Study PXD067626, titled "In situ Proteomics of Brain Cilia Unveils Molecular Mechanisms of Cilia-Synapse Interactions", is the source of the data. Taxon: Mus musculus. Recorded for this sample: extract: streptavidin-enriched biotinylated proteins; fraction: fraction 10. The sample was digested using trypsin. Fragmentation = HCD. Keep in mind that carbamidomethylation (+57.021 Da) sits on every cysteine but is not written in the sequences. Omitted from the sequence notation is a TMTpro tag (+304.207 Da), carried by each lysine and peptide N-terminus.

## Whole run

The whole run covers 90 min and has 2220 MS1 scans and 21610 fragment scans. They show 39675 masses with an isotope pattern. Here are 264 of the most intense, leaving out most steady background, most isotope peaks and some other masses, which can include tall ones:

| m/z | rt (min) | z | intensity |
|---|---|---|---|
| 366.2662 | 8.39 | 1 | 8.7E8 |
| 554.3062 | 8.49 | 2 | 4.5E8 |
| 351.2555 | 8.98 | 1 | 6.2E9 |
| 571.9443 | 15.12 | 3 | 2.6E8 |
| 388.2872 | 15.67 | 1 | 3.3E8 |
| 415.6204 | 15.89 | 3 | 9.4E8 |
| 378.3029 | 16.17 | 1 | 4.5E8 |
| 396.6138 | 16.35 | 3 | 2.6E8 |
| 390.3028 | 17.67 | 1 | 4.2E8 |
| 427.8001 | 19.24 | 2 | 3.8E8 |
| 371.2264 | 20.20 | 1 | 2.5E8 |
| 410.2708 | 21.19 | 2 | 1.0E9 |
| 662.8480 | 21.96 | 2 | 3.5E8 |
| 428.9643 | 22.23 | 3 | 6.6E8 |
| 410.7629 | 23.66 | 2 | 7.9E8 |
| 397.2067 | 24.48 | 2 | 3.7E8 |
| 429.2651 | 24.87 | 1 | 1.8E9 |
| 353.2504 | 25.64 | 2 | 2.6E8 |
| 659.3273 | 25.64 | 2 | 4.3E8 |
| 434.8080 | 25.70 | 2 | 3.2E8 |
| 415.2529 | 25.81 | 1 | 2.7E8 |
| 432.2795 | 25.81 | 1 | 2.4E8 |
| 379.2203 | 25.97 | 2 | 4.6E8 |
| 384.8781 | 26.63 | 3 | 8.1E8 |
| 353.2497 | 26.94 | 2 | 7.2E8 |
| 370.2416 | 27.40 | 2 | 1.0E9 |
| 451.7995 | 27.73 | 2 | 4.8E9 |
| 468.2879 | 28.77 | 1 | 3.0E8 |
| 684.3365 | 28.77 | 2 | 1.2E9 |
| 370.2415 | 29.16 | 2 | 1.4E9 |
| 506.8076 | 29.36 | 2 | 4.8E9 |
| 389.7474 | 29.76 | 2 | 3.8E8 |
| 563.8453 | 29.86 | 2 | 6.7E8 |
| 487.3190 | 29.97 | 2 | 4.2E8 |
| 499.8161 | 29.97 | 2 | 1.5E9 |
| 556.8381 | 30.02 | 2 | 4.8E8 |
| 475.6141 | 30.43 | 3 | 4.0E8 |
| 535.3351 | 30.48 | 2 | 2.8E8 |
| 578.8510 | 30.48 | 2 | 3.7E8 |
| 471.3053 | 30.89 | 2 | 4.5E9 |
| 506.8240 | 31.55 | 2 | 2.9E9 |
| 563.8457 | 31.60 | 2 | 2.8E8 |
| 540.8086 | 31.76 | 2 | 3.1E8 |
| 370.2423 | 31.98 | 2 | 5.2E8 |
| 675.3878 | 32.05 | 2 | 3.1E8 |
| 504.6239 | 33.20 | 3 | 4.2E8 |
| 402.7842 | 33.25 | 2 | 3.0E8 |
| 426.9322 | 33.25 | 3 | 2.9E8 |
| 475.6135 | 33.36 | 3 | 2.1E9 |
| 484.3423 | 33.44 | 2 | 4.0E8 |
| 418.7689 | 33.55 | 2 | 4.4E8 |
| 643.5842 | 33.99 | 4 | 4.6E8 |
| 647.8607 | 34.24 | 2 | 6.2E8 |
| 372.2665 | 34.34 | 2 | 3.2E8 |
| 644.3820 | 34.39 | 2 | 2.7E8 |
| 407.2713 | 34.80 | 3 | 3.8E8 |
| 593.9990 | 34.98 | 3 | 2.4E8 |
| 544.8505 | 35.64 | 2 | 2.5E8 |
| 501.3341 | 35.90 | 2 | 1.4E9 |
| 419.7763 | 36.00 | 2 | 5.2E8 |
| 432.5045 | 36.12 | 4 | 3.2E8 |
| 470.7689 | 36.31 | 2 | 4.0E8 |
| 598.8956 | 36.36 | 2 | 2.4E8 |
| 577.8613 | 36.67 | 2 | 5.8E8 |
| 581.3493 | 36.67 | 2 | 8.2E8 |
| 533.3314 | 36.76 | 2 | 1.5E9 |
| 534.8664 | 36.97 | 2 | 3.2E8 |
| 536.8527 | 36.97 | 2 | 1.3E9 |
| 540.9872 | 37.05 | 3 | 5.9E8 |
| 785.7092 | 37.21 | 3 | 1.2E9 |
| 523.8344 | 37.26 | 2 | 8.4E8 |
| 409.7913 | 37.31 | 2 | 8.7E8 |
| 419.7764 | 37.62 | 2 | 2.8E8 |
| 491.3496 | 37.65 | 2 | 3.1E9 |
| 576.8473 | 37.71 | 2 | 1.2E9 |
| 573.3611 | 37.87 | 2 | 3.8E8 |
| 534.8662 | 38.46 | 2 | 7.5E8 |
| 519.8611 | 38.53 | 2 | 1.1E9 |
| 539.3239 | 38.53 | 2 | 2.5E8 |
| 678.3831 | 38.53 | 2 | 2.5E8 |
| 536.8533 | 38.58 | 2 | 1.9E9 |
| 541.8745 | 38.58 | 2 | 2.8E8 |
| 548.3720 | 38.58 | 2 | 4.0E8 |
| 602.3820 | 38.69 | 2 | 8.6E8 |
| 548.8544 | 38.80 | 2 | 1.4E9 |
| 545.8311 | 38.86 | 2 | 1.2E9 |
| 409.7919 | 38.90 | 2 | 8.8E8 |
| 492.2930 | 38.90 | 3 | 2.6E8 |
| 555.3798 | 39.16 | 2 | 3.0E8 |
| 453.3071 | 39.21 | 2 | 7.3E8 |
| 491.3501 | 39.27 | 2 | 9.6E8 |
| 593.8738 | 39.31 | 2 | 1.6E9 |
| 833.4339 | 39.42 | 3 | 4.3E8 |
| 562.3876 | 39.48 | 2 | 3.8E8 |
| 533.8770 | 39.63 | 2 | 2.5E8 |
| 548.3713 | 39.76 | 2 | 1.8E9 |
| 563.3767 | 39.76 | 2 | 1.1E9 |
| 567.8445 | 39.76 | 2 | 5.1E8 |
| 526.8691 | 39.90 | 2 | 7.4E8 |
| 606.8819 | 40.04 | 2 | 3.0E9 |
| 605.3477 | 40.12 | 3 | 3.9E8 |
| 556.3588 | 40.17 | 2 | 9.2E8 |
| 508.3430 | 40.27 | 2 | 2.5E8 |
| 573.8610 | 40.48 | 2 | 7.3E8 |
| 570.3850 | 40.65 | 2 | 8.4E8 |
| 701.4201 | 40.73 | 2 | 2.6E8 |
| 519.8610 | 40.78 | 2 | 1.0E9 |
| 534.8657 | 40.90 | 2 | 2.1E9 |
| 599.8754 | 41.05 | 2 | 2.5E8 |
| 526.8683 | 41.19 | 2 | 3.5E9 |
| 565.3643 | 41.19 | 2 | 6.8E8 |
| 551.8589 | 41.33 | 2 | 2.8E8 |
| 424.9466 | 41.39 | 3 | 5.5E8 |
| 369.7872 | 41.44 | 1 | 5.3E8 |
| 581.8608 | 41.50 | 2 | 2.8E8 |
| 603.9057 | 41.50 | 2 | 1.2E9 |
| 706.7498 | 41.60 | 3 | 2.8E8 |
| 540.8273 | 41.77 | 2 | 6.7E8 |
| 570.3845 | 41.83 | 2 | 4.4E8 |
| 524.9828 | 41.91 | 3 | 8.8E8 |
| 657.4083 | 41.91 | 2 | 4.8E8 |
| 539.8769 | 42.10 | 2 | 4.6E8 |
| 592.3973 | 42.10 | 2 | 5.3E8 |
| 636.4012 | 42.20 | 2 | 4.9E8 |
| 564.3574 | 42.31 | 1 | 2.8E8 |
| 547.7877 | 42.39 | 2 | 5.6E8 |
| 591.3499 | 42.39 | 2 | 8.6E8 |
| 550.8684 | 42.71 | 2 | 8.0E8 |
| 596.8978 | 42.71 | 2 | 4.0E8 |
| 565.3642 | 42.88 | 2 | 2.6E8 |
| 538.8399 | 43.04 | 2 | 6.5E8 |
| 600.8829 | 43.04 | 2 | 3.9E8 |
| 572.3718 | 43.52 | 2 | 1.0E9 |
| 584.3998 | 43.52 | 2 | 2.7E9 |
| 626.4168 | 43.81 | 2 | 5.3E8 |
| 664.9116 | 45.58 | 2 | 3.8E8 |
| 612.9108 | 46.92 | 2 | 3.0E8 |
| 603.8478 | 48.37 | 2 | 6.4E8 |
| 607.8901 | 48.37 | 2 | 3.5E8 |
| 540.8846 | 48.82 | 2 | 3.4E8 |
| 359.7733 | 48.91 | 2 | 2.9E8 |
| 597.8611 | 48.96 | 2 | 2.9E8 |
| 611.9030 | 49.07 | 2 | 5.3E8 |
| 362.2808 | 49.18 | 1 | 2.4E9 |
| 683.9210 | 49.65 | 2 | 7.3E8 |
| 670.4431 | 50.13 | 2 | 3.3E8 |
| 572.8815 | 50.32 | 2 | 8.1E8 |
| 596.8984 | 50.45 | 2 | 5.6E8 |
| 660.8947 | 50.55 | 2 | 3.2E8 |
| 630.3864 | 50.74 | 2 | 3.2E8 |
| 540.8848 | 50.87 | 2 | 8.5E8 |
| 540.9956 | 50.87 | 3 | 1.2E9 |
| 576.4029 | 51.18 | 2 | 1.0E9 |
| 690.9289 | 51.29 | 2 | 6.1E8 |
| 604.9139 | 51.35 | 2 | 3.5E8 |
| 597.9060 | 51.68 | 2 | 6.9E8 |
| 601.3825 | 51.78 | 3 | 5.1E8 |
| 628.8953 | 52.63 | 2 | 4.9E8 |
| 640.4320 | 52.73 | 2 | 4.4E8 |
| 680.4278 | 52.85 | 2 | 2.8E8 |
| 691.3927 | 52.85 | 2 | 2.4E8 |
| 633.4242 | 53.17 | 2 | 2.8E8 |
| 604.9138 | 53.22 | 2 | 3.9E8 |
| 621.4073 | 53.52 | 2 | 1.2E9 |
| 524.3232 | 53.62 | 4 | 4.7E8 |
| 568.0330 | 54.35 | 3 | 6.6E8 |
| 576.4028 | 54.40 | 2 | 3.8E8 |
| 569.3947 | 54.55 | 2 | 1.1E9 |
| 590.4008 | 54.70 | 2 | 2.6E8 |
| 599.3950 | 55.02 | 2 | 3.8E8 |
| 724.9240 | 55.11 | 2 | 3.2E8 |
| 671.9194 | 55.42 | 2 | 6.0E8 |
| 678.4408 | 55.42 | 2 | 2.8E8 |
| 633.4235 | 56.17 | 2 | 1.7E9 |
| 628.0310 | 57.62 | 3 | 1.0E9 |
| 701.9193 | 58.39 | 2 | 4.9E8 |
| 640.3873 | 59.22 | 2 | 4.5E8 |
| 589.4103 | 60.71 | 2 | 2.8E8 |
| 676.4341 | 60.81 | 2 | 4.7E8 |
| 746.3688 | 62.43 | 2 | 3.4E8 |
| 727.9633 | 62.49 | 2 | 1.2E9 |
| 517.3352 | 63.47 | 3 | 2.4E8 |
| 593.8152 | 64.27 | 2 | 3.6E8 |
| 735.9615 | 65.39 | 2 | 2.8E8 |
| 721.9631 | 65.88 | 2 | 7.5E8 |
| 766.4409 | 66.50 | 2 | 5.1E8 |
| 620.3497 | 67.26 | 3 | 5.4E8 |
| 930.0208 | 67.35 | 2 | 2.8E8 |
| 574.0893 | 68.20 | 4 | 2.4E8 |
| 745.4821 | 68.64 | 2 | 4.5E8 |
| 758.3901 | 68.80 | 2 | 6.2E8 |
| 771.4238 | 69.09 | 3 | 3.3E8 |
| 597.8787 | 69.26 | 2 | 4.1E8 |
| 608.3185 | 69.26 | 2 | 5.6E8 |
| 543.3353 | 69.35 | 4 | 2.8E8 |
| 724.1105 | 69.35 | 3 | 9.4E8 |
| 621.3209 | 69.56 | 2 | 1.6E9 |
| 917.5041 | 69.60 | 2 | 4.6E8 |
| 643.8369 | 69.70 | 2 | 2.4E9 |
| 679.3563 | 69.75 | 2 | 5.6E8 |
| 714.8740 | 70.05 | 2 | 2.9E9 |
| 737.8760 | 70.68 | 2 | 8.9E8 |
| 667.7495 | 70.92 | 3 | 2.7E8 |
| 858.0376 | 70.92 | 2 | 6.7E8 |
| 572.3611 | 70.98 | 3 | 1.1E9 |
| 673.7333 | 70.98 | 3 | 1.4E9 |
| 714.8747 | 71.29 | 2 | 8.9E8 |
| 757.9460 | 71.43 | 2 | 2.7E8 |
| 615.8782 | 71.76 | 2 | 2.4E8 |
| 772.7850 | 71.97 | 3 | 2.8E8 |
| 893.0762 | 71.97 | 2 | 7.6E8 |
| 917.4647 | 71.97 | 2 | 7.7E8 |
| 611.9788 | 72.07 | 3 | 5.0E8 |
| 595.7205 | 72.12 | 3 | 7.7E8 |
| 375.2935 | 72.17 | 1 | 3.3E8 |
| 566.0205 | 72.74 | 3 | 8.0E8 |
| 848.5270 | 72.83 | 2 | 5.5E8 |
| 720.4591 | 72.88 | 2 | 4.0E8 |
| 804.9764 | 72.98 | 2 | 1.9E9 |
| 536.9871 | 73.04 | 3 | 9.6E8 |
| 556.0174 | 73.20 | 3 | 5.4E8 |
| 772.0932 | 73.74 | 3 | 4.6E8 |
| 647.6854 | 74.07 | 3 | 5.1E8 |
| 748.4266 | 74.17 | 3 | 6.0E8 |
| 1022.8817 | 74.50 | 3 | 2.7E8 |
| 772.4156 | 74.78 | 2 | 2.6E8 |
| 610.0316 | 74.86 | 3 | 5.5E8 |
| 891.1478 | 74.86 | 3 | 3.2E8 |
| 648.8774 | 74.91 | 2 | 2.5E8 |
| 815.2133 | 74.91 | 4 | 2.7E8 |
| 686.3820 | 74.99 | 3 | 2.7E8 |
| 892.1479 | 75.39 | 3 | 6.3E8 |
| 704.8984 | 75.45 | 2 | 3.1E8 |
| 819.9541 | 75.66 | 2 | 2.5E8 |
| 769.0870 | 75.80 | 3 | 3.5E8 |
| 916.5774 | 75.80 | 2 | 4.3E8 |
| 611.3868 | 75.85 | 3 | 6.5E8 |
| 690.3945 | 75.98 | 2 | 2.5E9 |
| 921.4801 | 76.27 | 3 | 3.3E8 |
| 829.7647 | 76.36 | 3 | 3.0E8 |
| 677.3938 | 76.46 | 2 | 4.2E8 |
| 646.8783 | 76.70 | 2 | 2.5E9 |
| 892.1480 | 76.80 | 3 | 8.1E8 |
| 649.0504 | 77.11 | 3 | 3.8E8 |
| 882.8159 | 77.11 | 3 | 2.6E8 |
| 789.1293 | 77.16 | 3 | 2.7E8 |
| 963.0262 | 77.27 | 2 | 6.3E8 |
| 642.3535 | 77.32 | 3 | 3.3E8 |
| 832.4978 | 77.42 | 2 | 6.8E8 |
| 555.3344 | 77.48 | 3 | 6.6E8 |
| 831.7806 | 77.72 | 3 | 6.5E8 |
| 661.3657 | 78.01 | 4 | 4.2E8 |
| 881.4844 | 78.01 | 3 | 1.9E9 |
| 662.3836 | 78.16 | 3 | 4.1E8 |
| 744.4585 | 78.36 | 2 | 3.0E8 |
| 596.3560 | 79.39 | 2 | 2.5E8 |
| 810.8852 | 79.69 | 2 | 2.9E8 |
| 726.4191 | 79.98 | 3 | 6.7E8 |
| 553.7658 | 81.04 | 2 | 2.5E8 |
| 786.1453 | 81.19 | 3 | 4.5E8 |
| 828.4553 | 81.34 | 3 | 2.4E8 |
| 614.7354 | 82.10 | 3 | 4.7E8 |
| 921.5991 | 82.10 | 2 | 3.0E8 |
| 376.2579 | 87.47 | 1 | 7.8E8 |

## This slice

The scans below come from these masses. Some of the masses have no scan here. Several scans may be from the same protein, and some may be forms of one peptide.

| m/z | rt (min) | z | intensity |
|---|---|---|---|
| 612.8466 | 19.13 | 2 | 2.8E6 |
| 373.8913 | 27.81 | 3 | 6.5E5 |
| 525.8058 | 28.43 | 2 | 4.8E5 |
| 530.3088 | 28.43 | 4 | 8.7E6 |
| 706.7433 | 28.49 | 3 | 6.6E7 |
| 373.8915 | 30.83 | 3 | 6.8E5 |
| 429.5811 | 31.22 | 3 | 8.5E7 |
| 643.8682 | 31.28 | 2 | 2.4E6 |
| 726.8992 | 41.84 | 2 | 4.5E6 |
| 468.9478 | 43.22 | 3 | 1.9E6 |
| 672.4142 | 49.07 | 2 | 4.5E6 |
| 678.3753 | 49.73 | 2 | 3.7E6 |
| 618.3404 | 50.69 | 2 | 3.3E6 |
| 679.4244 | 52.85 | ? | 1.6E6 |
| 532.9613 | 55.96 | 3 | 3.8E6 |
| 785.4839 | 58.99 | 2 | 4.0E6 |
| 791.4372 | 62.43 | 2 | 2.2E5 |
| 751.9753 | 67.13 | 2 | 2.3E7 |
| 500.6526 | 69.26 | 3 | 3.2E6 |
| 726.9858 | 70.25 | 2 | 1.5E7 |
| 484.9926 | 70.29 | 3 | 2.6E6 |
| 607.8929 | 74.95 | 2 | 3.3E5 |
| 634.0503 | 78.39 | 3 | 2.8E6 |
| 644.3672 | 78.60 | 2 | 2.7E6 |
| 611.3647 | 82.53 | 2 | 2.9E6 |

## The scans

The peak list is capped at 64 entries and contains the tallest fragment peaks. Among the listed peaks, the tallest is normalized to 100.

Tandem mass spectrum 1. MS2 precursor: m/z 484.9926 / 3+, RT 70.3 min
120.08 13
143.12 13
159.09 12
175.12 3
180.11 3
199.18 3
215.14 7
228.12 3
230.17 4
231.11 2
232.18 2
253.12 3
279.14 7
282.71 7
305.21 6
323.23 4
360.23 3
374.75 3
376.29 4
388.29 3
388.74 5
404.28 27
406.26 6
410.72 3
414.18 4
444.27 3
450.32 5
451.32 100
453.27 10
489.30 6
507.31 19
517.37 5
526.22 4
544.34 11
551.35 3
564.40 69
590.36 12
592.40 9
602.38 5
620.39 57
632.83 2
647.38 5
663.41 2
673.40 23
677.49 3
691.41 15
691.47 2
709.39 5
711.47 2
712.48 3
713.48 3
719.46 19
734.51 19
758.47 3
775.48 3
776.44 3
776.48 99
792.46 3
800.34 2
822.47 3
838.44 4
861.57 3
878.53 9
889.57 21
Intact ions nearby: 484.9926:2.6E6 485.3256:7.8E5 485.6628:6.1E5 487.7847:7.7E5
Best match: TTLVGIIK - 0.99
From: WASH complex subunit 5 (Washc5, Q8C2E7)
Interpreted peaks: 451.32 = y1; 564.40 = y2; 282.71 = y2²⁺; 677.49 = y3; 734.51 = y4; 406.26 = b1; 507.31 = b2; 620.39 = b3; 719.46 = b4; 776.48 = b5; 889.57 = b6; 489.30 = b2-H2O; 602.38 = b3-H2O; 758.47 = b5-H2O; 592.40 = a3; 691.47 = a4; 861.57 = a6; 215.14 = internal TL; 305.21 = tag ion

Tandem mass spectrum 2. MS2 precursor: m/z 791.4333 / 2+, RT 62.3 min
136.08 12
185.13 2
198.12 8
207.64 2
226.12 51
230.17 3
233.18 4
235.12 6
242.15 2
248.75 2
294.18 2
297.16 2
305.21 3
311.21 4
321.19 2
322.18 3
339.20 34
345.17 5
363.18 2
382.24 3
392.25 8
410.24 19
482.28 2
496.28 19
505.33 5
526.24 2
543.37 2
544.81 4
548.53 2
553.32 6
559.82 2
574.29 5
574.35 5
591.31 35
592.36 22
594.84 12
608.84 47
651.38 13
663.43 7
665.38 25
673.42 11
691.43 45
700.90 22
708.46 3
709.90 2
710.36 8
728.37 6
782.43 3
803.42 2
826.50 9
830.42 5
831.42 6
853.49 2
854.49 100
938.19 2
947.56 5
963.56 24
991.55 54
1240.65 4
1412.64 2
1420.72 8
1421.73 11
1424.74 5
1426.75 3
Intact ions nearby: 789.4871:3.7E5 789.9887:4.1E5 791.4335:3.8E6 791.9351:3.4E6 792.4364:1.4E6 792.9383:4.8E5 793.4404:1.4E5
Best match: SLSVYHPQLAY - 0.99
From: Serine/threonine-protein phosphatase 2A 56 kDa regulatory subunit (Ppp2r5d, Q7TNL5)
Interpreted peaks: 591.31 = y5; 728.37 = y6; 392.25 = b1; 505.33 = b2; 592.36 = b3; 691.43 = b4; 854.49 = b5; 991.55 = b6; 496.28 = b6²⁺; 544.81 = b7²⁺; 608.84 = b8²⁺; 665.38 = b9²⁺; 700.90 = b10²⁺; 574.29 = y5-NH3; 574.35 = b3-H2O; 673.42 = b4-H2O; 663.43 = a4; 826.50 = a5; 963.56 = a6; 782.43 = parent-H2O²⁺; 185.13 = internal LA; 198.12 = internal PQ-CO; 226.12 = internal PQ; 235.12 = internal HP; 242.15 = internal QL; 339.20 = internal PQL; 363.18 = internal HPQ; 410.24 = internal PQLA; 526.24 = internal YHPQ; 136.08 = imm Y; 305.21 = tag ion

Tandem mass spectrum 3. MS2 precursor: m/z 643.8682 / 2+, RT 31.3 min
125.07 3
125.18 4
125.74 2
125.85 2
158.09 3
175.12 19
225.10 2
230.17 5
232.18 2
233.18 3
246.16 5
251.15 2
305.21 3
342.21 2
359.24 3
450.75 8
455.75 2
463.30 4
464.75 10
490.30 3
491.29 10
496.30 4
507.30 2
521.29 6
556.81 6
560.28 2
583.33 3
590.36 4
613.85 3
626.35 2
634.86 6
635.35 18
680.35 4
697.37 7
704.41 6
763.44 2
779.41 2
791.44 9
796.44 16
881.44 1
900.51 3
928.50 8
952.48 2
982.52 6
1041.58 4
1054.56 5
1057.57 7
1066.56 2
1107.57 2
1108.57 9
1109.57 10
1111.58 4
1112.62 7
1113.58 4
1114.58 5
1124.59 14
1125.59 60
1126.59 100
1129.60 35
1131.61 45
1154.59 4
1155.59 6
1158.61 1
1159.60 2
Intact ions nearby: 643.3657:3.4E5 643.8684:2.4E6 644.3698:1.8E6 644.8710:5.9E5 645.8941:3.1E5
Best match: WVNSHLAR - 0.99
From: Spectrin beta chain, non-erythrocytic 1 (Sptbn1, Q62261) (or a close relative)
Interpreted peaks: 175.12 = y1; 246.16 = y2; 359.24 = y3; 496.30 = y4; 583.33 = y5; 697.37 = y6; 796.44 = y7; 491.29 = b1; 590.36 = b2; 704.41 = b3; 791.44 = b4; 928.50 = b5; 464.75 = b5²⁺; 1041.58 = b6; 521.29 = b6²⁺; 1112.62 = b7; 556.81 = b7²⁺; 158.09 = y1-NH3; 342.21 = y3-NH3; 680.35 = y6-NH3; 779.41 = y7-NH3; 455.75 = b5-H2O²⁺; 463.30 = a1; 763.44 = a4; 900.51 = a5; 634.86 = parent-H2O²⁺; 635.35 = parent-NH3²⁺; 305.21 = tag ion

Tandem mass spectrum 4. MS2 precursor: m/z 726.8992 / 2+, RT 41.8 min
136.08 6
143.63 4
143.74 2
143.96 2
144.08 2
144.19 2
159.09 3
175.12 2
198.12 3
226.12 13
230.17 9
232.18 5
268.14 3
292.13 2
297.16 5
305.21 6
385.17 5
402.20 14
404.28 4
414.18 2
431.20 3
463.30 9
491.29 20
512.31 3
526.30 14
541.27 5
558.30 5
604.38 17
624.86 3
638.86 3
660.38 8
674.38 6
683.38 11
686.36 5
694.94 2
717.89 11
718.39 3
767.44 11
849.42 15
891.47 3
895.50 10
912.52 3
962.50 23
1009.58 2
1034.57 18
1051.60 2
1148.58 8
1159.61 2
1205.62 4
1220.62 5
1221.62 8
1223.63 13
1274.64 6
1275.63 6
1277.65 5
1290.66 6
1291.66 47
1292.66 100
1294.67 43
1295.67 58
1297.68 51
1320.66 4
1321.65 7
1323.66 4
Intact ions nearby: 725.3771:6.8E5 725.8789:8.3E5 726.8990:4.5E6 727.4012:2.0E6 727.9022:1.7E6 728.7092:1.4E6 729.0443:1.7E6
Best match: WLYQRPQAS - 0.99
From: Uroporphyrinogen decarboxylase (Urod, P70697)
Interpreted peaks: 402.20 = y4; 558.30 = y5; 686.36 = y6; 849.42 = y7; 962.50 = y8; 491.29 = b1; 604.38 = b2; 767.44 = b3; 895.50 = b4; 1051.60 = b5; 526.30 = b5²⁺; 638.86 = b7²⁺; 674.38 = b8²⁺; 385.17 = y4-NH3; 541.27 = y5-NH3; 1034.57 = b5-NH3; 463.30 = a1; 717.89 = parent-H2O²⁺; 718.39 = parent-NH3²⁺; 297.16 = internal PQA; 136.08 = imm Y; 159.09 = imm W; 305.21 = tag ion

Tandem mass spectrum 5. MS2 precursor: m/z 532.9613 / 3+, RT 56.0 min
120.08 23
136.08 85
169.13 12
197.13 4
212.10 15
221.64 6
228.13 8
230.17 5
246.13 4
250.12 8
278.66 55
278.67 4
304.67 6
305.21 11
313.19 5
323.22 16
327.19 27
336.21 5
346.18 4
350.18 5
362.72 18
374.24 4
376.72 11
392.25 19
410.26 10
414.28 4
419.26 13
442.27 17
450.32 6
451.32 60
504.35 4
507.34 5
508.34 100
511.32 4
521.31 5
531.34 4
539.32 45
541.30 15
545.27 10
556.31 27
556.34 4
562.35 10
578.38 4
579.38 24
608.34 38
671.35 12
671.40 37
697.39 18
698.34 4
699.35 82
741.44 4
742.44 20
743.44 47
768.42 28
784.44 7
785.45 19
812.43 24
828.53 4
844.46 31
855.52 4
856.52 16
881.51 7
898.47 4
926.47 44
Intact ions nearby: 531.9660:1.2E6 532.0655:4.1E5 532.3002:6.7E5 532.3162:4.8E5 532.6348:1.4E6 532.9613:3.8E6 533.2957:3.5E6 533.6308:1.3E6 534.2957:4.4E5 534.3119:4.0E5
Best match: SFCLNYGK - 0.99
From: Erythrocyte membrane protein band 4.1 like 1 (Epb41l1, E9PV14)
Interpreted peaks: 451.32 = y1; 508.34 = y2; 671.40 = y3; 336.21 = y3²⁺; 785.45 = y4; 392.25 = b1; 539.32 = b2; 699.35 = b3; 812.43 = b4; 926.47 = b5; 768.42 = y4-NH3; 881.51 = y5-NH3; 521.31 = b2-H2O; 511.32 = a2; 671.35 = a3; 784.44 = a4; 898.47 = a5; 228.13 = internal LN; 120.08 = imm F; 136.08 = imm Y; 305.21 = tag ion

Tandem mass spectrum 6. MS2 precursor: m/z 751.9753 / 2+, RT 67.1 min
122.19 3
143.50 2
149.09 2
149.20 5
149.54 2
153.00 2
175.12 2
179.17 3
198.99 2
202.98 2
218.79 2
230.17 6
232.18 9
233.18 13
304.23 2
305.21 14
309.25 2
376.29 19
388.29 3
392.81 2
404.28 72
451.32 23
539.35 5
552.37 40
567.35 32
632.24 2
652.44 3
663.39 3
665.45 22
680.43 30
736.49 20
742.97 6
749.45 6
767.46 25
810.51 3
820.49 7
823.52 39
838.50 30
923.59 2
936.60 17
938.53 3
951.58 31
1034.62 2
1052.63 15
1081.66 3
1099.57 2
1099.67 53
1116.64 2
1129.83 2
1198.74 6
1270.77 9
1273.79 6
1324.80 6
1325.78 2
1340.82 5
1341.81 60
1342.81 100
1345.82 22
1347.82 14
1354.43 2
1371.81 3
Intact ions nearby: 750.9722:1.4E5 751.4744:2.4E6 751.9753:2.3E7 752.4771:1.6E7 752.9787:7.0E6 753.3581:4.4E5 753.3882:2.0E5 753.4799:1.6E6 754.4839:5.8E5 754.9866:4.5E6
Best match: VYLSAITK - 0.99
From: WASH complex subunit 5 (Washc5, Q8C2E7)
Interpreted peaks: 451.32 = y1; 552.37 = y2; 665.45 = y3; 736.49 = y4; 823.52 = y5; 936.60 = y6; 1099.67 = y7; 404.28 = b1; 567.35 = b2; 680.43 = b3; 767.46 = b4; 838.50 = b5; 951.58 = b6; 1052.63 = b7; 1081.66 = y7-H2O; 749.45 = b4-H2O; 820.49 = b5-H2O; 1034.62 = b7-H2O; 376.29 = a1; 539.35 = a2; 652.44 = a3; 810.51 = a5; 923.59 = a6; 742.97 = parent-H2O²⁺; 305.21 = tag ion

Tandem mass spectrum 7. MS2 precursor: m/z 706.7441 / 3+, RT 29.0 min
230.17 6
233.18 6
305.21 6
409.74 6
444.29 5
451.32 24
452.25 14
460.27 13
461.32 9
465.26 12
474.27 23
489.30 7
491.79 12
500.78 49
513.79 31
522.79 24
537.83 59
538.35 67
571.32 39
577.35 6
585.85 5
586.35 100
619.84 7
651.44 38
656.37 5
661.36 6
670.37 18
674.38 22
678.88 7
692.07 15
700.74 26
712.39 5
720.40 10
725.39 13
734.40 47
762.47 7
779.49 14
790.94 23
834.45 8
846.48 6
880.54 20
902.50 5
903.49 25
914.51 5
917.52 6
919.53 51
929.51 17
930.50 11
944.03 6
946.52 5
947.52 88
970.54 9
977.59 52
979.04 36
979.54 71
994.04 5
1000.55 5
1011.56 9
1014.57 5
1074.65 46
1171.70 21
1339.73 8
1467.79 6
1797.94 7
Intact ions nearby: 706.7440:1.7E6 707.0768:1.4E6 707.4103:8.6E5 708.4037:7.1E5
Best match: RPSNSTPPPTQLSK - 0.99
From: Serine/threonine-protein phosphatase 2A 56 kDa regulatory subunit (Ppp2r5d, Q7TNL5)
Interpreted peaks: 451.32 = y1; 538.35 = y2; 651.44 = y3; 779.49 = y4; 880.54 = y5; 977.59 = y6; 489.30 = y6²⁺; 1074.65 = y7; 537.83 = y7²⁺; 1171.70 = y8; 586.35 = y8²⁺; 461.32 = b1; 846.48 = b5; 947.52 = b6; 474.27 = b6²⁺; 522.79 = b7²⁺; 571.32 = b8²⁺; 619.84 = b9²⁺; 1339.73 = b10; 670.37 = b10²⁺; 1467.79 = b11; 734.40 = b11²⁺; 790.94 = b12²⁺; 834.45 = b13²⁺; 762.47 = y4-NH3; 577.35 = y8-H2O²⁺; 929.51 = b6-H2O; 930.50 = b6-NH3; 465.26 = b6-H2O²⁺; 513.79 = b7-H2O²⁺; 661.36 = b10-H2O²⁺; 725.39 = b11-H2O²⁺; 919.53 = a6; 700.74 = parent-H2O³⁺; 305.21 = tag ion

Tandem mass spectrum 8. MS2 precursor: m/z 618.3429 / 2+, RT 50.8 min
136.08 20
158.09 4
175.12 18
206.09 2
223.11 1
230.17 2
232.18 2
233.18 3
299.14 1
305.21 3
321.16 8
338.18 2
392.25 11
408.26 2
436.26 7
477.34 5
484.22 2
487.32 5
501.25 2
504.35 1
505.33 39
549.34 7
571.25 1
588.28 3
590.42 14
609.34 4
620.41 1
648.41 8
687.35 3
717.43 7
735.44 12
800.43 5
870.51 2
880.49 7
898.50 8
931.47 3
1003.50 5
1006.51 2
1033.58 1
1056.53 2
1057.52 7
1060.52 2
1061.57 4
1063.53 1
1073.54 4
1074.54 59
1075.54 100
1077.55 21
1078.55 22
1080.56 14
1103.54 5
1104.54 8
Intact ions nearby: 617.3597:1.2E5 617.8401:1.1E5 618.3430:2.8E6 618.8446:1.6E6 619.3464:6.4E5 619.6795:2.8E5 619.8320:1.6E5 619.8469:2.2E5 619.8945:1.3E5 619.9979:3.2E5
Best match: MLVSYYR - 0.99
From: WASH complex subunit 5 (Washc5, Q8C2E7)
Interpreted peaks: 175.12 = y1; 338.18 = y2; 501.25 = y3; 588.28 = y4; 687.35 = y5; 800.43 = y6; 436.26 = b1; 549.34 = b2; 648.41 = b3; 735.44 = b4; 898.50 = b5; 1061.57 = b6; 158.09 = y1-NH3; 321.16 = y2-NH3; 484.22 = y3-NH3; 571.25 = y4-NH3; 717.43 = b4-H2O; 880.49 = b5-H2O; 408.26 = a1; 620.41 = a3; 870.51 = a5; 609.34 = parent-H2O²⁺; 136.08 = imm Y; 305.21 = tag ion

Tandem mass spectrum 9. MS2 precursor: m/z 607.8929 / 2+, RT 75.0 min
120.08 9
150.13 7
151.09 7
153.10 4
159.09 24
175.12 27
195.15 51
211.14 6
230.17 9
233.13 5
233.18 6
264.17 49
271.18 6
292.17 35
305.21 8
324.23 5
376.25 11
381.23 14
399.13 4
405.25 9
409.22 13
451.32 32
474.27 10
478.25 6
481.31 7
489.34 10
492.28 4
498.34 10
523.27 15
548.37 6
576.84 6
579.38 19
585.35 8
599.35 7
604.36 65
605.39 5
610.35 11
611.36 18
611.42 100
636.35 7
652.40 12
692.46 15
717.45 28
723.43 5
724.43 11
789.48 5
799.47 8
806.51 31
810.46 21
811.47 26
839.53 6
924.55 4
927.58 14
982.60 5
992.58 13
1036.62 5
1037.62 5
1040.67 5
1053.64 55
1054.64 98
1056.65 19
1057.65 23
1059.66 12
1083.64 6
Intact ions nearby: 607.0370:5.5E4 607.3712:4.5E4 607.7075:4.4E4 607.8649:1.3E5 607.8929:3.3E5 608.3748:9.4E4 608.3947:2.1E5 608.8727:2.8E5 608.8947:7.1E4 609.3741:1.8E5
Best match: ALDLPLLR - 0.99
From: WASH complex subunit 5 (Washc5, Q8C2E7)
Interpreted peaks: 175.12 = y1; 498.34 = y4; 611.42 = y5; 839.53 = y7; 376.25 = b1; 489.34 = b2; 604.36 = b3; 717.45 = b4; 927.58 = b6; 1040.67 = b7; 271.18 = y2-NH3; 481.31 = y4-NH3; 324.23 = internal LPL; 305.21 = tag ion

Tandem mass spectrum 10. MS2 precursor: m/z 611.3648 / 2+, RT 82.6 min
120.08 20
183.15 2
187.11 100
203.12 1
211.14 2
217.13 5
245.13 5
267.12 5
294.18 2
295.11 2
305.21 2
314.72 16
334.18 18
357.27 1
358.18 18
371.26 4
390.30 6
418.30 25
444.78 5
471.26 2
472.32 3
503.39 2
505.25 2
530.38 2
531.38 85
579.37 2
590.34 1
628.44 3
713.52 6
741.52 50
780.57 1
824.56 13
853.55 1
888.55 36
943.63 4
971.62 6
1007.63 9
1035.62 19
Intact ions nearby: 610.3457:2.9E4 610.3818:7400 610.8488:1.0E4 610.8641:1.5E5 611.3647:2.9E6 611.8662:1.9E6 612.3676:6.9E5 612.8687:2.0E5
Best match: ILPIM(ox)FPA - 0.98
From: Serine/threonine-protein phosphatase 2A 56 kDa regulatory subunit (Ppp2r5d, Q7TNL5)
Interpreted peaks: 187.11 = y2; 334.18 = y3; 418.30 = b1; 531.38 = b2; 628.44 = b3; 741.52 = b4; 888.55 = b5; 1035.62 = b6; 824.56 = b5-CH4SO; 971.62 = b6-CH4SO; 390.30 = a1; 503.39 = a2; 713.52 = a4; 1007.63 = a6; 579.37 = parent-CH4SO²⁺; 183.15 = internal LP-CO; 211.14 = internal LP; 217.13 = internal FP-CO; 245.13 = internal FP; 267.12 = internal M(ox)F-CO; 295.11 = internal M(ox)F; 358.18 = internal PIM(ox); 471.26 = internal LPIM(ox); 505.25 = internal PIM(ox)F; 120.08 = imm F; 305.21 = tag ion

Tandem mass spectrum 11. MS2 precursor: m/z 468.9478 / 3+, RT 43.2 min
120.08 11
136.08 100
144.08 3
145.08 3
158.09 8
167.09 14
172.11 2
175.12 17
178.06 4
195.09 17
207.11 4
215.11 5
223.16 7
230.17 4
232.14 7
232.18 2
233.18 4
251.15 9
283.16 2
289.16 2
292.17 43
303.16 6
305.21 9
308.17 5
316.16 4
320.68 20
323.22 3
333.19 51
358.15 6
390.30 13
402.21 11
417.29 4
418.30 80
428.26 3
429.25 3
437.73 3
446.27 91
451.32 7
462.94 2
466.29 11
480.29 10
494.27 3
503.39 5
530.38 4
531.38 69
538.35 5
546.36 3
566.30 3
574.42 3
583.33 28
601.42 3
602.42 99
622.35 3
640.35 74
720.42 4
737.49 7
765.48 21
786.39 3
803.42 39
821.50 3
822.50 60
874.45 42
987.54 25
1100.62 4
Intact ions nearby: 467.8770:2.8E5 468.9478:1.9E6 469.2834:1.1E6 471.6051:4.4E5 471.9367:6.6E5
Best match: LIAYGHLTGR - 0.99
From: Brefeldin A-inhibited guanine nucleotide-exchange protein 1 (Arfgef1, G3X9K3)
Interpreted peaks: 175.12 = y1; 232.14 = y2; 333.19 = y3; 446.27 = y4; 583.33 = y5; 292.17 = y5²⁺; 640.35 = y6; 320.68 = y6²⁺; 803.42 = y7; 402.21 = y7²⁺; 874.45 = y8; 437.73 = y8²⁺; 987.54 = y9; 494.27 = y9²⁺; 418.30 = b1; 531.38 = b2; 602.42 = b3; 765.48 = b4; 822.50 = b5; 480.29 = b6²⁺; 158.09 = y1-NH3; 215.11 = y2-NH3; 316.16 = y3-NH3; 428.26 = y4-H2O; 429.25 = y4-NH3; 566.30 = y5-NH3; 283.16 = y5-H2O²⁺; 622.35 = y6-H2O; 786.39 = y7-NH3; 390.30 = a1; 503.39 = a2; 574.42 = a3; 737.49 = a4; 462.94 = parent-H2O³⁺; 167.09 = internal GH-CO; 195.09 = internal GH; 223.16 = internal HL-CO; 251.15 = internal HL; 308.17 = internal GHL; 358.15 = internal YGH; 136.08 = imm Y; 305.21 = tag ion

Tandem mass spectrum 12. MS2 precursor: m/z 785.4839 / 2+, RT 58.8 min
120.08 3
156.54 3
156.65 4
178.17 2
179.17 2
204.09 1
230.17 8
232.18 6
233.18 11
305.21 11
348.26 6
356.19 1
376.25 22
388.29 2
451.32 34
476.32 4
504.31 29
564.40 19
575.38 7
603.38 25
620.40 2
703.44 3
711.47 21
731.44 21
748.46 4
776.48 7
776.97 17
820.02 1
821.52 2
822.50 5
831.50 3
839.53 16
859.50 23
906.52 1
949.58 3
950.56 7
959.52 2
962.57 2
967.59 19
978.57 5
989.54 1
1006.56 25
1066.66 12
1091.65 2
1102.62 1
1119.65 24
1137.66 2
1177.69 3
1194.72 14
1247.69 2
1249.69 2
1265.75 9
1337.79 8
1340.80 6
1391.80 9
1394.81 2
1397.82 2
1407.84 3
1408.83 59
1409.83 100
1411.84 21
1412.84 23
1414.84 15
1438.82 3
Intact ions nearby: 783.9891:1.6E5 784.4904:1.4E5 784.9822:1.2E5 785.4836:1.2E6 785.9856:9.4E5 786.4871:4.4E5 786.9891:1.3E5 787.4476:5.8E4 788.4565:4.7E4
Best match: AQVQQFLK - 0.99
From: WASH complex subunit 5 (Washc5, Q8C2E7)
Interpreted peaks: 451.32 = y1; 564.40 = y2; 711.47 = y3; 839.53 = y4; 967.59 = y5; 1066.66 = y6; 1194.72 = y7; 376.25 = b1; 504.31 = b2; 603.38 = b3; 731.44 = b4; 859.50 = b5; 1006.56 = b6; 1119.65 = b7; 821.52 = y4-H2O; 822.50 = y4-NH3; 950.56 = y5-NH3; 1177.69 = y7-NH3; 989.54 = b6-NH3; 1102.62 = b7-NH3; 348.26 = a1; 476.32 = a2; 575.38 = a3; 703.44 = a4; 831.50 = a5; 978.57 = a6; 1091.65 = a7; 776.48 = parent-H2O²⁺; 776.97 = parent-NH3²⁺; 356.19 = internal QVQ; 120.08 = imm F; 305.21 = tag ion

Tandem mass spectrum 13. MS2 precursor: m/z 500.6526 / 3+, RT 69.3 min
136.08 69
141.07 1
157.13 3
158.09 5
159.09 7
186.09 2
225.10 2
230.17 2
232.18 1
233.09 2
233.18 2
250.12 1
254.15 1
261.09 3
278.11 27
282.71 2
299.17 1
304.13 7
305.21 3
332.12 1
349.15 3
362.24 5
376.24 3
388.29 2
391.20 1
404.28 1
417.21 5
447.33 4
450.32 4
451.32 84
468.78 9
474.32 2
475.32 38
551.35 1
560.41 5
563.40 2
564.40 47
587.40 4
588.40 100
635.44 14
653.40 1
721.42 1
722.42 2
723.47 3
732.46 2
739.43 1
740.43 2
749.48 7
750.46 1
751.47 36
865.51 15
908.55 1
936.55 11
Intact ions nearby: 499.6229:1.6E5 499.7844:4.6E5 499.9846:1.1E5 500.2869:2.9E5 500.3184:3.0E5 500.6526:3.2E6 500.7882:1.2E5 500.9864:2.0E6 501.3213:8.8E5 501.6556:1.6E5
Best match: GLIYNALK - 0.99
From: Serine/threonine-protein phosphatase 2A 56 kDa regulatory subunit (Ppp2r5d, Q7TNL5)
Interpreted peaks: 451.32 = y1; 564.40 = y2; 282.71 = y2²⁺; 635.44 = y3; 749.48 = y4; 362.24 = b1; 475.32 = b2; 588.40 = b3; 751.47 = b4; 865.51 = b5; 936.55 = b6; 732.46 = y4-NH3; 447.33 = a2; 560.41 = a3; 723.47 = a4; 908.55 = a6; 158.09 = internal NA-CO; 186.09 = internal NA; 250.12 = internal YN-CO; 278.11 = internal YN; 299.17 = internal NAL; 349.15 = internal YNA; 391.20 = internal IYN; 136.08 = imm Y; 305.21 = tag ion

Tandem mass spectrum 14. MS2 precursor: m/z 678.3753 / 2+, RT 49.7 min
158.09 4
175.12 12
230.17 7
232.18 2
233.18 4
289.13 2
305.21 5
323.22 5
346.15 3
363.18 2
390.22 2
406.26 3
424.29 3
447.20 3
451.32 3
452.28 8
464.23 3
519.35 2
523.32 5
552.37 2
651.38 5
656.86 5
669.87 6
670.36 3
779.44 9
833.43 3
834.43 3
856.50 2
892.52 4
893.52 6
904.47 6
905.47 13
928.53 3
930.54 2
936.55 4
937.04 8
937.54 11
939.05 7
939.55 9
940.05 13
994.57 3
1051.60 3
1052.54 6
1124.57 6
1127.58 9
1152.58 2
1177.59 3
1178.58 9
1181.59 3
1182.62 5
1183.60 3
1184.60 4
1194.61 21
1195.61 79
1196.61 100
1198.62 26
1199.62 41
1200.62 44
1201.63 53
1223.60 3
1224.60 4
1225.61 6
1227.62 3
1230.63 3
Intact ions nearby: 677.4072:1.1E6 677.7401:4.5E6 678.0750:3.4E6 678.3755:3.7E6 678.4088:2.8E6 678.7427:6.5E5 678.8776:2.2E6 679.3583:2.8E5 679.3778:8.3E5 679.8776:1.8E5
Best match: FAQQITGMR - 0.90
From: Ras-related protein Rab-12 (Rab12, P35283)
Interpreted peaks: 175.12 = y1; 363.18 = y3; 464.23 = y4; 833.43 = y7; 904.47 = y8; 452.28 = b1; 523.32 = b2; 651.38 = b3; 779.44 = b4; 892.52 = b5; 158.09 = y1-NH3; 289.13 = y2-NH3; 346.15 = y3-NH3; 447.20 = y4-NH3; 424.29 = a1; 305.21 = tag ion

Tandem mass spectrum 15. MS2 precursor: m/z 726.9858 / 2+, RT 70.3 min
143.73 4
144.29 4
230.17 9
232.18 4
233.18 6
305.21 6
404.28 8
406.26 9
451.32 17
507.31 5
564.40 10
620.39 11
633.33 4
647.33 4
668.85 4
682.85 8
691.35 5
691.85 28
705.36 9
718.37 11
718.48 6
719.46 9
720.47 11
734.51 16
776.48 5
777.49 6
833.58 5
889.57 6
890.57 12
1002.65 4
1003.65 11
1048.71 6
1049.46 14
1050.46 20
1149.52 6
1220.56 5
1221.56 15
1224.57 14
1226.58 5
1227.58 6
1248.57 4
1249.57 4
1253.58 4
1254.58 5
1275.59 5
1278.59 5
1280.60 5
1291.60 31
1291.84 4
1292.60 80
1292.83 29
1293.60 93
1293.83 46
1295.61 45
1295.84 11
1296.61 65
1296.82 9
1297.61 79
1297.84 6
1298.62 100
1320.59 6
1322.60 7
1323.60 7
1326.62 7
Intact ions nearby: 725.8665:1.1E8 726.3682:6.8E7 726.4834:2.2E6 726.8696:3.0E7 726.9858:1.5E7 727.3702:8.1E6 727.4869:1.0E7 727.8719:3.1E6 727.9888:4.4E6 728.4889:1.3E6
The same neutral mass as scan 1, in a different charge state and at about the same time. The peaks in common include that scan's b2, b3, b4, b5, b6, y1, y2 and y4.
Best match: TTLVGIIK - 0.90
From: WASH complex subunit 5 (Washc5, Q8C2E7)
Interpreted peaks: 451.32 = y1; 564.40 = y2; 734.51 = y4; 833.58 = y5; 406.26 = b1; 507.31 = b2; 620.39 = b3; 719.46 = b4; 776.48 = b5; 889.57 = b6; 1002.65 = b7; 305.21 = tag ion

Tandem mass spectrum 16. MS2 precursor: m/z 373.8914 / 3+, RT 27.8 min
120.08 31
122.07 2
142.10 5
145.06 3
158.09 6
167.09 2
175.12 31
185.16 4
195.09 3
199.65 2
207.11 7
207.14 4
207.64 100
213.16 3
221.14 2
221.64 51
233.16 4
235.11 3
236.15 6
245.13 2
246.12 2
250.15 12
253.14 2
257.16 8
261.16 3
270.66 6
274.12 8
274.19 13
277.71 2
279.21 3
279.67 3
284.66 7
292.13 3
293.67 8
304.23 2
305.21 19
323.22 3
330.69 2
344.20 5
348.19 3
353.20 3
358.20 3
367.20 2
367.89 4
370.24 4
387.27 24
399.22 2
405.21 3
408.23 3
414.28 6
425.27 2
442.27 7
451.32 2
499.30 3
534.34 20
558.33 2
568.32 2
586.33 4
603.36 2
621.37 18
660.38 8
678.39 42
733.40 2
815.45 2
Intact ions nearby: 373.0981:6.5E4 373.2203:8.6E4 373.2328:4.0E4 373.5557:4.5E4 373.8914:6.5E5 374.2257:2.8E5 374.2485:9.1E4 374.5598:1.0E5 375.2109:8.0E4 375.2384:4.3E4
Best match: HGSFLVR - 0.99
From: Tyrosine-protein phosphatase non-receptor type 11 (Ptpn11, P35235)
Interpreted peaks: 175.12 = y1; 274.19 = y2; 387.27 = y3; 534.34 = y4; 621.37 = y5; 678.39 = y6; 442.27 = b1; 221.64 = b1²⁺; 499.30 = b2; 250.15 = b2²⁺; 586.33 = b3; 293.67 = b3²⁺; 733.40 = b4; 367.20 = b4²⁺; 158.09 = y1-NH3; 257.16 = y2-NH3; 370.24 = y3-NH3; 603.36 = y5-H2O; 660.38 = y6-H2O; 330.69 = y6-H2O²⁺; 568.32 = b3-H2O; 284.66 = b3-H2O²⁺; 358.20 = b4-H2O²⁺; 414.28 = a1; 558.33 = a3; 367.89 = parent-H2O³⁺; 145.06 = internal GS; 185.16 = internal LV-CO; 207.11 = internal SF-CO; 213.16 = internal LV; 233.16 = internal FL-CO; 235.11 = internal SF; 261.16 = internal FL; 274.12 = internal GSF-H2O; 292.13 = internal GSF; 348.19 = internal SFL; 405.21 = internal GSFL; 120.08 = imm F; 305.21 = tag ion

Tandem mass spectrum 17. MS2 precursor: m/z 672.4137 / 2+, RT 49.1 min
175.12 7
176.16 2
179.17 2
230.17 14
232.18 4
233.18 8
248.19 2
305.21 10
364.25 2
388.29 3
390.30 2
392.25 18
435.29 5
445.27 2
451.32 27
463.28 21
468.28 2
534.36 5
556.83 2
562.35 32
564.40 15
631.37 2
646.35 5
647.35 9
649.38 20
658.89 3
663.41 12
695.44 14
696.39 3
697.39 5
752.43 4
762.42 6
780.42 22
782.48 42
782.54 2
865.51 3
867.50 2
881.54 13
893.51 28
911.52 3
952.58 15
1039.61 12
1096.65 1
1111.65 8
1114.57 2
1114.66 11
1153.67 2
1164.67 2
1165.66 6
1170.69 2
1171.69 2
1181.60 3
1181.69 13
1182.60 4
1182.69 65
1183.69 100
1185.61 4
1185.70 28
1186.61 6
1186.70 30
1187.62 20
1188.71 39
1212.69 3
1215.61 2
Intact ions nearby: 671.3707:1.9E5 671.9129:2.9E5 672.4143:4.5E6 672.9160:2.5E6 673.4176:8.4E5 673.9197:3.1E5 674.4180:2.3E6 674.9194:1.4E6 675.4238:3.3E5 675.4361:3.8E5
Best match: SAVSMLK - 0.99
From: Spectrin beta chain, non-erythrocytic 1 (Sptbn1, Q62261)
Interpreted peaks: 451.32 = y1; 564.40 = y2; 695.44 = y3; 782.48 = y4; 881.54 = y5; 952.58 = y6; 392.25 = b1; 463.28 = b2; 562.35 = b3; 649.38 = b4; 780.42 = b5; 893.51 = b6; 468.28 = y6-NH3²⁺; 445.27 = b2-H2O; 631.37 = b4-H2O; 762.42 = b5-H2O; 364.25 = a1; 435.29 = a2; 534.36 = a3; 752.43 = a5; 865.51 = a6; 663.41 = parent-H2O²⁺; 305.21 = tag ion

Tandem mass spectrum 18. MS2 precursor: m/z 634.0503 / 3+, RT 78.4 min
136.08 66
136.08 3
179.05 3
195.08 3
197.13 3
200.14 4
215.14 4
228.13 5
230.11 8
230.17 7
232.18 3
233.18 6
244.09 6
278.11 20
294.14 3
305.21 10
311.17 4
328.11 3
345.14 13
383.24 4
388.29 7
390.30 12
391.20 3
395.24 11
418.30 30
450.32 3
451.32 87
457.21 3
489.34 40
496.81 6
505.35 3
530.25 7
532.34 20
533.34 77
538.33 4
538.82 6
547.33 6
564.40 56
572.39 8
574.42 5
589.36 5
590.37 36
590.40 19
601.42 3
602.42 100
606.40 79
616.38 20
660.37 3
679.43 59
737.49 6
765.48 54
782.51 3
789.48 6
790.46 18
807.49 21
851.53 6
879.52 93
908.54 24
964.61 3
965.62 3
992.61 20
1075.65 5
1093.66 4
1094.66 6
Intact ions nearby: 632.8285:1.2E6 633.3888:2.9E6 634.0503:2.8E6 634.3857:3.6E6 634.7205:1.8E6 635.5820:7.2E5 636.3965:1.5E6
Best match: LALYNLTQDLK - 0.99
From: Glutathione S-transferase LANCL1 (Lancl1, O89112)
Interpreted peaks: 451.32 = y1; 564.40 = y2; 679.43 = y3; 807.49 = y4; 908.54 = y5; 418.30 = b1; 489.34 = b2; 602.42 = b3; 765.48 = b4; 879.52 = b5; 992.61 = b6; 1093.66 = b7; 789.48 = y4-H2O; 790.46 = y4-NH3; 395.24 = y4-H2O²⁺; 1075.65 = b7-H2O; 390.30 = a1; 574.42 = a3; 737.49 = a4; 851.53 = a5; 964.61 = a6; 197.13 = internal LT-H2O; 200.14 = internal NL-CO; 215.14 = internal LT; 228.13 = internal NL; 230.11 = internal TQ; 244.09 = internal QD; 278.11 = internal YN; 345.14 = internal TQD; 391.20 = internal LYN; 136.08 = imm Y; 305.21 = tag ion; 965.62 = a6 M+1; 1094.66 = b7 M+1

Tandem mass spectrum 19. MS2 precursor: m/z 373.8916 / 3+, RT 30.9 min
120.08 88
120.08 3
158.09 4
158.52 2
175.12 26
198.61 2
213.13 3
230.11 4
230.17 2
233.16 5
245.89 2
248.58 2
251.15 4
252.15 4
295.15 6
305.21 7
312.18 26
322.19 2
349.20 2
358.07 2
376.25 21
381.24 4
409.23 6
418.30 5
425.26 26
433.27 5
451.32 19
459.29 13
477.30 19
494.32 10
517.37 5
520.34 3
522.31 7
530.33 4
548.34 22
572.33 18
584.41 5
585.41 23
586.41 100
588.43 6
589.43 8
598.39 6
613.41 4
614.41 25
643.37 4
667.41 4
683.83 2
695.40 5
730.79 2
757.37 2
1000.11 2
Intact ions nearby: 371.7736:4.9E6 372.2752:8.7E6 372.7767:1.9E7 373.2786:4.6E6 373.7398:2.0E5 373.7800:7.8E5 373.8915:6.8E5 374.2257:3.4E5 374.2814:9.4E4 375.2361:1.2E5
Best match: ATAFLHR - 0.99
From: Serine/threonine-protein kinase WNK2 (Wnk2, Q3UH66)
Interpreted peaks: 175.12 = y1; 312.18 = y2; 425.26 = y3; 213.13 = y3²⁺; 572.33 = y4; 643.37 = y5; 322.19 = y5²⁺; 376.25 = b1; 477.30 = b2; 548.34 = b3; 695.40 = b4; 158.09 = y1-NH3; 295.15 = y2-NH3; 459.29 = b2-H2O; 530.33 = b3-H2O; 520.34 = a3; 667.41 = a4; 251.15 = internal LH; 120.08 = imm F; 305.21 = tag ion

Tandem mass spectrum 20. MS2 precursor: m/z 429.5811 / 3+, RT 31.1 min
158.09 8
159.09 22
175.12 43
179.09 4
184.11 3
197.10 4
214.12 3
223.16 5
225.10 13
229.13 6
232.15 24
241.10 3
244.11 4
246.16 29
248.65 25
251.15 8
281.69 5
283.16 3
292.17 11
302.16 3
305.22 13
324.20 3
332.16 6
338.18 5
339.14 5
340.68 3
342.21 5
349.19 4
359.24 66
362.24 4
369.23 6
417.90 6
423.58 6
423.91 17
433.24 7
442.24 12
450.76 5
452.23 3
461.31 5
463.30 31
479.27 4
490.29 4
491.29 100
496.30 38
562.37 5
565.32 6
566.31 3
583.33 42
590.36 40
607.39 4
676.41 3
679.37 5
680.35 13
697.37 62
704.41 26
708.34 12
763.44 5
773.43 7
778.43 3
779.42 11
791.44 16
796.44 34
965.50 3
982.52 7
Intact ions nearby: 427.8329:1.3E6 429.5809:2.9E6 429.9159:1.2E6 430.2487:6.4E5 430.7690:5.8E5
Same neutral mass as scan 3, in a different charge state and at about the same time. The peaks in common include that scan's b4, y1, y2, y3, y4, y5, y6 and y7.
Best match: WVNSHLAR - 0.99
From: Spectrin beta chain, non-erythrocytic 1 (Sptbn1, Q62261) (or a close relative)
Interpreted peaks: 175.12 = y1; 246.16 = y2; 359.24 = y3; 496.30 = y4; 248.65 = y4²⁺; 583.33 = y5; 292.17 = y5²⁺; 697.37 = y6; 349.19 = y6²⁺; 796.44 = y7; 491.29 = b1; 590.36 = b2; 704.41 = b3; 791.44 = b4; 158.09 = y1-NH3; 229.13 = y2-NH3; 342.21 = y3-NH3; 479.27 = y4-NH3; 565.32 = y5-H2O; 566.31 = y5-NH3; 283.16 = y5-H2O²⁺; 679.37 = y6-H2O; 680.35 = y6-NH3; 340.68 = y6-NH3²⁺; 778.43 = y7-H2O; 779.42 = y7-NH3; 773.43 = b4-H2O; 463.30 = a1; 562.37 = a2; 676.41 = a3; 763.44 = a4; 423.58 = parent-H2O³⁺; 423.91 = parent-NH3³⁺; 197.10 = internal SH-CO; 214.12 = internal VN; 223.16 = internal HL-CO; 225.10 = internal SH; 251.15 = internal HL; 338.18 = internal SHL; 339.14 = internal NSH; 452.23 = internal NSHL; 159.09 = imm W; 305.22 = tag ion

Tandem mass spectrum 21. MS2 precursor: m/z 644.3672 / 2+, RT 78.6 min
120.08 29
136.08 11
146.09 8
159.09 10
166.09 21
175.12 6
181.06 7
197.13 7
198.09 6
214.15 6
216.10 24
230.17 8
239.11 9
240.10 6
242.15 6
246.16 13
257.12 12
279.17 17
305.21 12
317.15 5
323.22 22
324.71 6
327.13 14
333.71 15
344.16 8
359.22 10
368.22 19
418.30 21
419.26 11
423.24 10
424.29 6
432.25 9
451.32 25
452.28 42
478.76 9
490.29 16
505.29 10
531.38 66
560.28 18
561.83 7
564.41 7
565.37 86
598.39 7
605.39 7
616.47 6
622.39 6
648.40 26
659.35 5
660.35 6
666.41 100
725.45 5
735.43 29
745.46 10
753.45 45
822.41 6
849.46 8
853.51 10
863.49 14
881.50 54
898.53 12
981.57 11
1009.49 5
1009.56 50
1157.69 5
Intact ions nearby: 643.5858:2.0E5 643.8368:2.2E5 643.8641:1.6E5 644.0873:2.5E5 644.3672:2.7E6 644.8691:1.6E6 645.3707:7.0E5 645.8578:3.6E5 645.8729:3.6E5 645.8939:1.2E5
Best match: FLTSQQLF - 0.99
From: Brefeldin A-inhibited guanine nucleotide-exchange protein 1 (Arfgef1, G3X9K3)
Interpreted peaks: 166.09 = y1; 279.17 = y2; 452.28 = b1; 565.37 = b2; 666.41 = b3; 753.45 = b4; 881.50 = b5; 1009.56 = b6; 648.40 = b3-H2O; 735.43 = b4-H2O; 863.49 = b5-H2O; 424.29 = a1; 725.45 = a4; 853.51 = a5; 981.57 = a6; 198.09 = internal SQ-H2O; 214.15 = internal QL-CO; 216.10 = internal SQ; 242.15 = internal QL; 257.12 = internal QQ; 317.15 = internal TSQ; 344.16 = internal SQQ; 120.08 = imm F; 305.21 = tag ion

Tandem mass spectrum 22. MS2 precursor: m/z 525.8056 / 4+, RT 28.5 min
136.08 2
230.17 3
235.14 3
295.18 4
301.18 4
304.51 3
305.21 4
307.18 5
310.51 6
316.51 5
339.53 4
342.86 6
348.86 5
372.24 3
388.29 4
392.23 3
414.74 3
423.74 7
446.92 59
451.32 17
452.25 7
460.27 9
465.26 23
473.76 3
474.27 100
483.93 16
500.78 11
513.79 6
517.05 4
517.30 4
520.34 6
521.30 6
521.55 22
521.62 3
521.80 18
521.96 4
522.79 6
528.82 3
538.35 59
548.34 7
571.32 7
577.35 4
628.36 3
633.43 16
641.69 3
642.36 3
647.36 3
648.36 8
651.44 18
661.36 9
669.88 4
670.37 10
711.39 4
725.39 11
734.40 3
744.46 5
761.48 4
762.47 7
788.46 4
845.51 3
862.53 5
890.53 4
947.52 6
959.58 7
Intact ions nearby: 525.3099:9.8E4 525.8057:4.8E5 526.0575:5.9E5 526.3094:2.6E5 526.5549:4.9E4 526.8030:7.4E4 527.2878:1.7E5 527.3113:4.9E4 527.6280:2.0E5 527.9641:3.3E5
Relative to scan 7, the neutral mass is about 18.02 Da lighter. Recurring here: scan 7's b6, b6²⁺, b7²⁺, b8²⁺, y1, y2 and y3. Shifted by that mass, divided by the ion's charge: that scan's b10²⁺ to 661.36, b11²⁺ to 725.39, y5 to 862.53, y6 to 959.58, y7²⁺ to 528.82.
Best match: RPSNSTPPPT(-h2o)QLSK - 0.85
From: Serine/threonine-protein phosphatase 2A 56 kDa regulatory subunit (Ppp2r5d, Q7TNL5)
Interpreted peaks: 451.32 = y1; 538.35 = y2; 651.44 = y3; 862.53 = y5; 959.58 = y6; 528.82 = y7²⁺; 577.35 = y8²⁺; 423.74 = b5²⁺; 947.52 = b6; 474.27 = b6²⁺; 522.79 = b7²⁺; 571.32 = b8²⁺; 661.36 = b10²⁺; 725.39 = b11²⁺; 520.34 = y2-H2O; 633.43 = y3-H2O; 761.48 = y4-H2O; 762.47 = y4-NH3; 845.51 = y5-NH3; 414.74 = b5-H2O²⁺; 465.26 = b6-H2O²⁺; 513.79 = b7-H2O²⁺; 521.30 = parent-H2O⁴⁺; 521.55 = parent-NH3⁴⁺; 305.21 = tag ion; 521.80 = parent-NH3⁴⁺ M+1

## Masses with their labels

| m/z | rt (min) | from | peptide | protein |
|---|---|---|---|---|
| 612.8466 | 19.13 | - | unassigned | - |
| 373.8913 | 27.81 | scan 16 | HGSFLVR | Ptpn11 |
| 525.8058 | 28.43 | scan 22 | RPSNSTPPPT(-h2o)QLSK | Ppp2r5d |
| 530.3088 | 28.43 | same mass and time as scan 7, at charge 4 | RPSNSTPPPTQLSK | Ppp2r5d |
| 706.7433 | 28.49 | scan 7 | RPSNSTPPPTQLSK | Ppp2r5d |
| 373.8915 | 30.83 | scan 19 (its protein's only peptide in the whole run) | ATAFLHR | Wnk2 (rests on one peptide) |
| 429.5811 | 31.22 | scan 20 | WVNSHLAR | Sptbn1 (or a close relative) |
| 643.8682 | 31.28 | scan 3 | WVNSHLAR | Sptbn1 (or a close relative) |
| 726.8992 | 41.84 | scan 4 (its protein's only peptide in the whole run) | WLYQRPQAS | Urod (rests on one peptide) |
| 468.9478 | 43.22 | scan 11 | LIAYGHLTGR | Arfgef1 |
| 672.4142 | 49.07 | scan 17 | SAVSMLK | Sptbn1 |
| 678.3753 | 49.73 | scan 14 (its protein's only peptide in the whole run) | FAQQITGMR | Rab12 (rests on one peptide) |
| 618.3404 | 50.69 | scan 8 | MLVSYYR | Washc5 |
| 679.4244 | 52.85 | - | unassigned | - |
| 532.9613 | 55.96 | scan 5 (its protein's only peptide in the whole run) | SFCLNYGK | Epb41l1 (rests on one peptide) |
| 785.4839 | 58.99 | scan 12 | AQVQQFLK | Washc5 |
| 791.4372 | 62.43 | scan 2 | SLSVYHPQLAY | Ppp2r5d |
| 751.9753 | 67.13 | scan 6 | VYLSAITK | Washc5 |
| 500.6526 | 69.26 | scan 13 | GLIYNALK | Ppp2r5d |
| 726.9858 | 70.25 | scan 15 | TTLVGIIK | Washc5 |
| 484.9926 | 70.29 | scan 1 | TTLVGIIK | Washc5 |
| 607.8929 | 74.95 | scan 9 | ALDLPLLR | Washc5 |
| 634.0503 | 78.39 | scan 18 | LALYNLTQDLK | Lancl1 |
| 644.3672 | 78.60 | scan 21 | FLTSQQLF | Arfgef1 |
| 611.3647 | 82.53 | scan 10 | ILPIM(ox)FPA | Ppp2r5d |

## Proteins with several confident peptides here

- Scans 1, 6, 8, 9, 12 and 15: 5 peptides of WASH complex subunit 5 (Washc5, Q8C2E7). These scans cover residues 165-171, 339-346, 592-599, 692-699 and 929-936 of its 1159 residues.
- Scans 2, 7, 10, 13 and 22: 4 peptides of Serine/threonine-protein phosphatase 2A 56 kDa regulatory subunit (Ppp2r5d, Q7TNL5). These scans cover residues 51-64, 328-338, 435-442 and 457-464 of its 595 residues.
- Scans 3, 17 and 20: 2 peptides of Spectrin beta chain, non-erythrocytic 1 (Sptbn1, Q62261). These scans cover residues 63-70 and 1626-1632 of its 2363 residues. 1 of the peptides could also come from a close relative.
- Scans 11 and 21: 2 peptides of Brefeldin A-inhibited guanine nucleotide-exchange protein 1 (Arfgef1, G3X9K3). These scans cover residues 106-115 and 1670-1677 of its 1846 residues.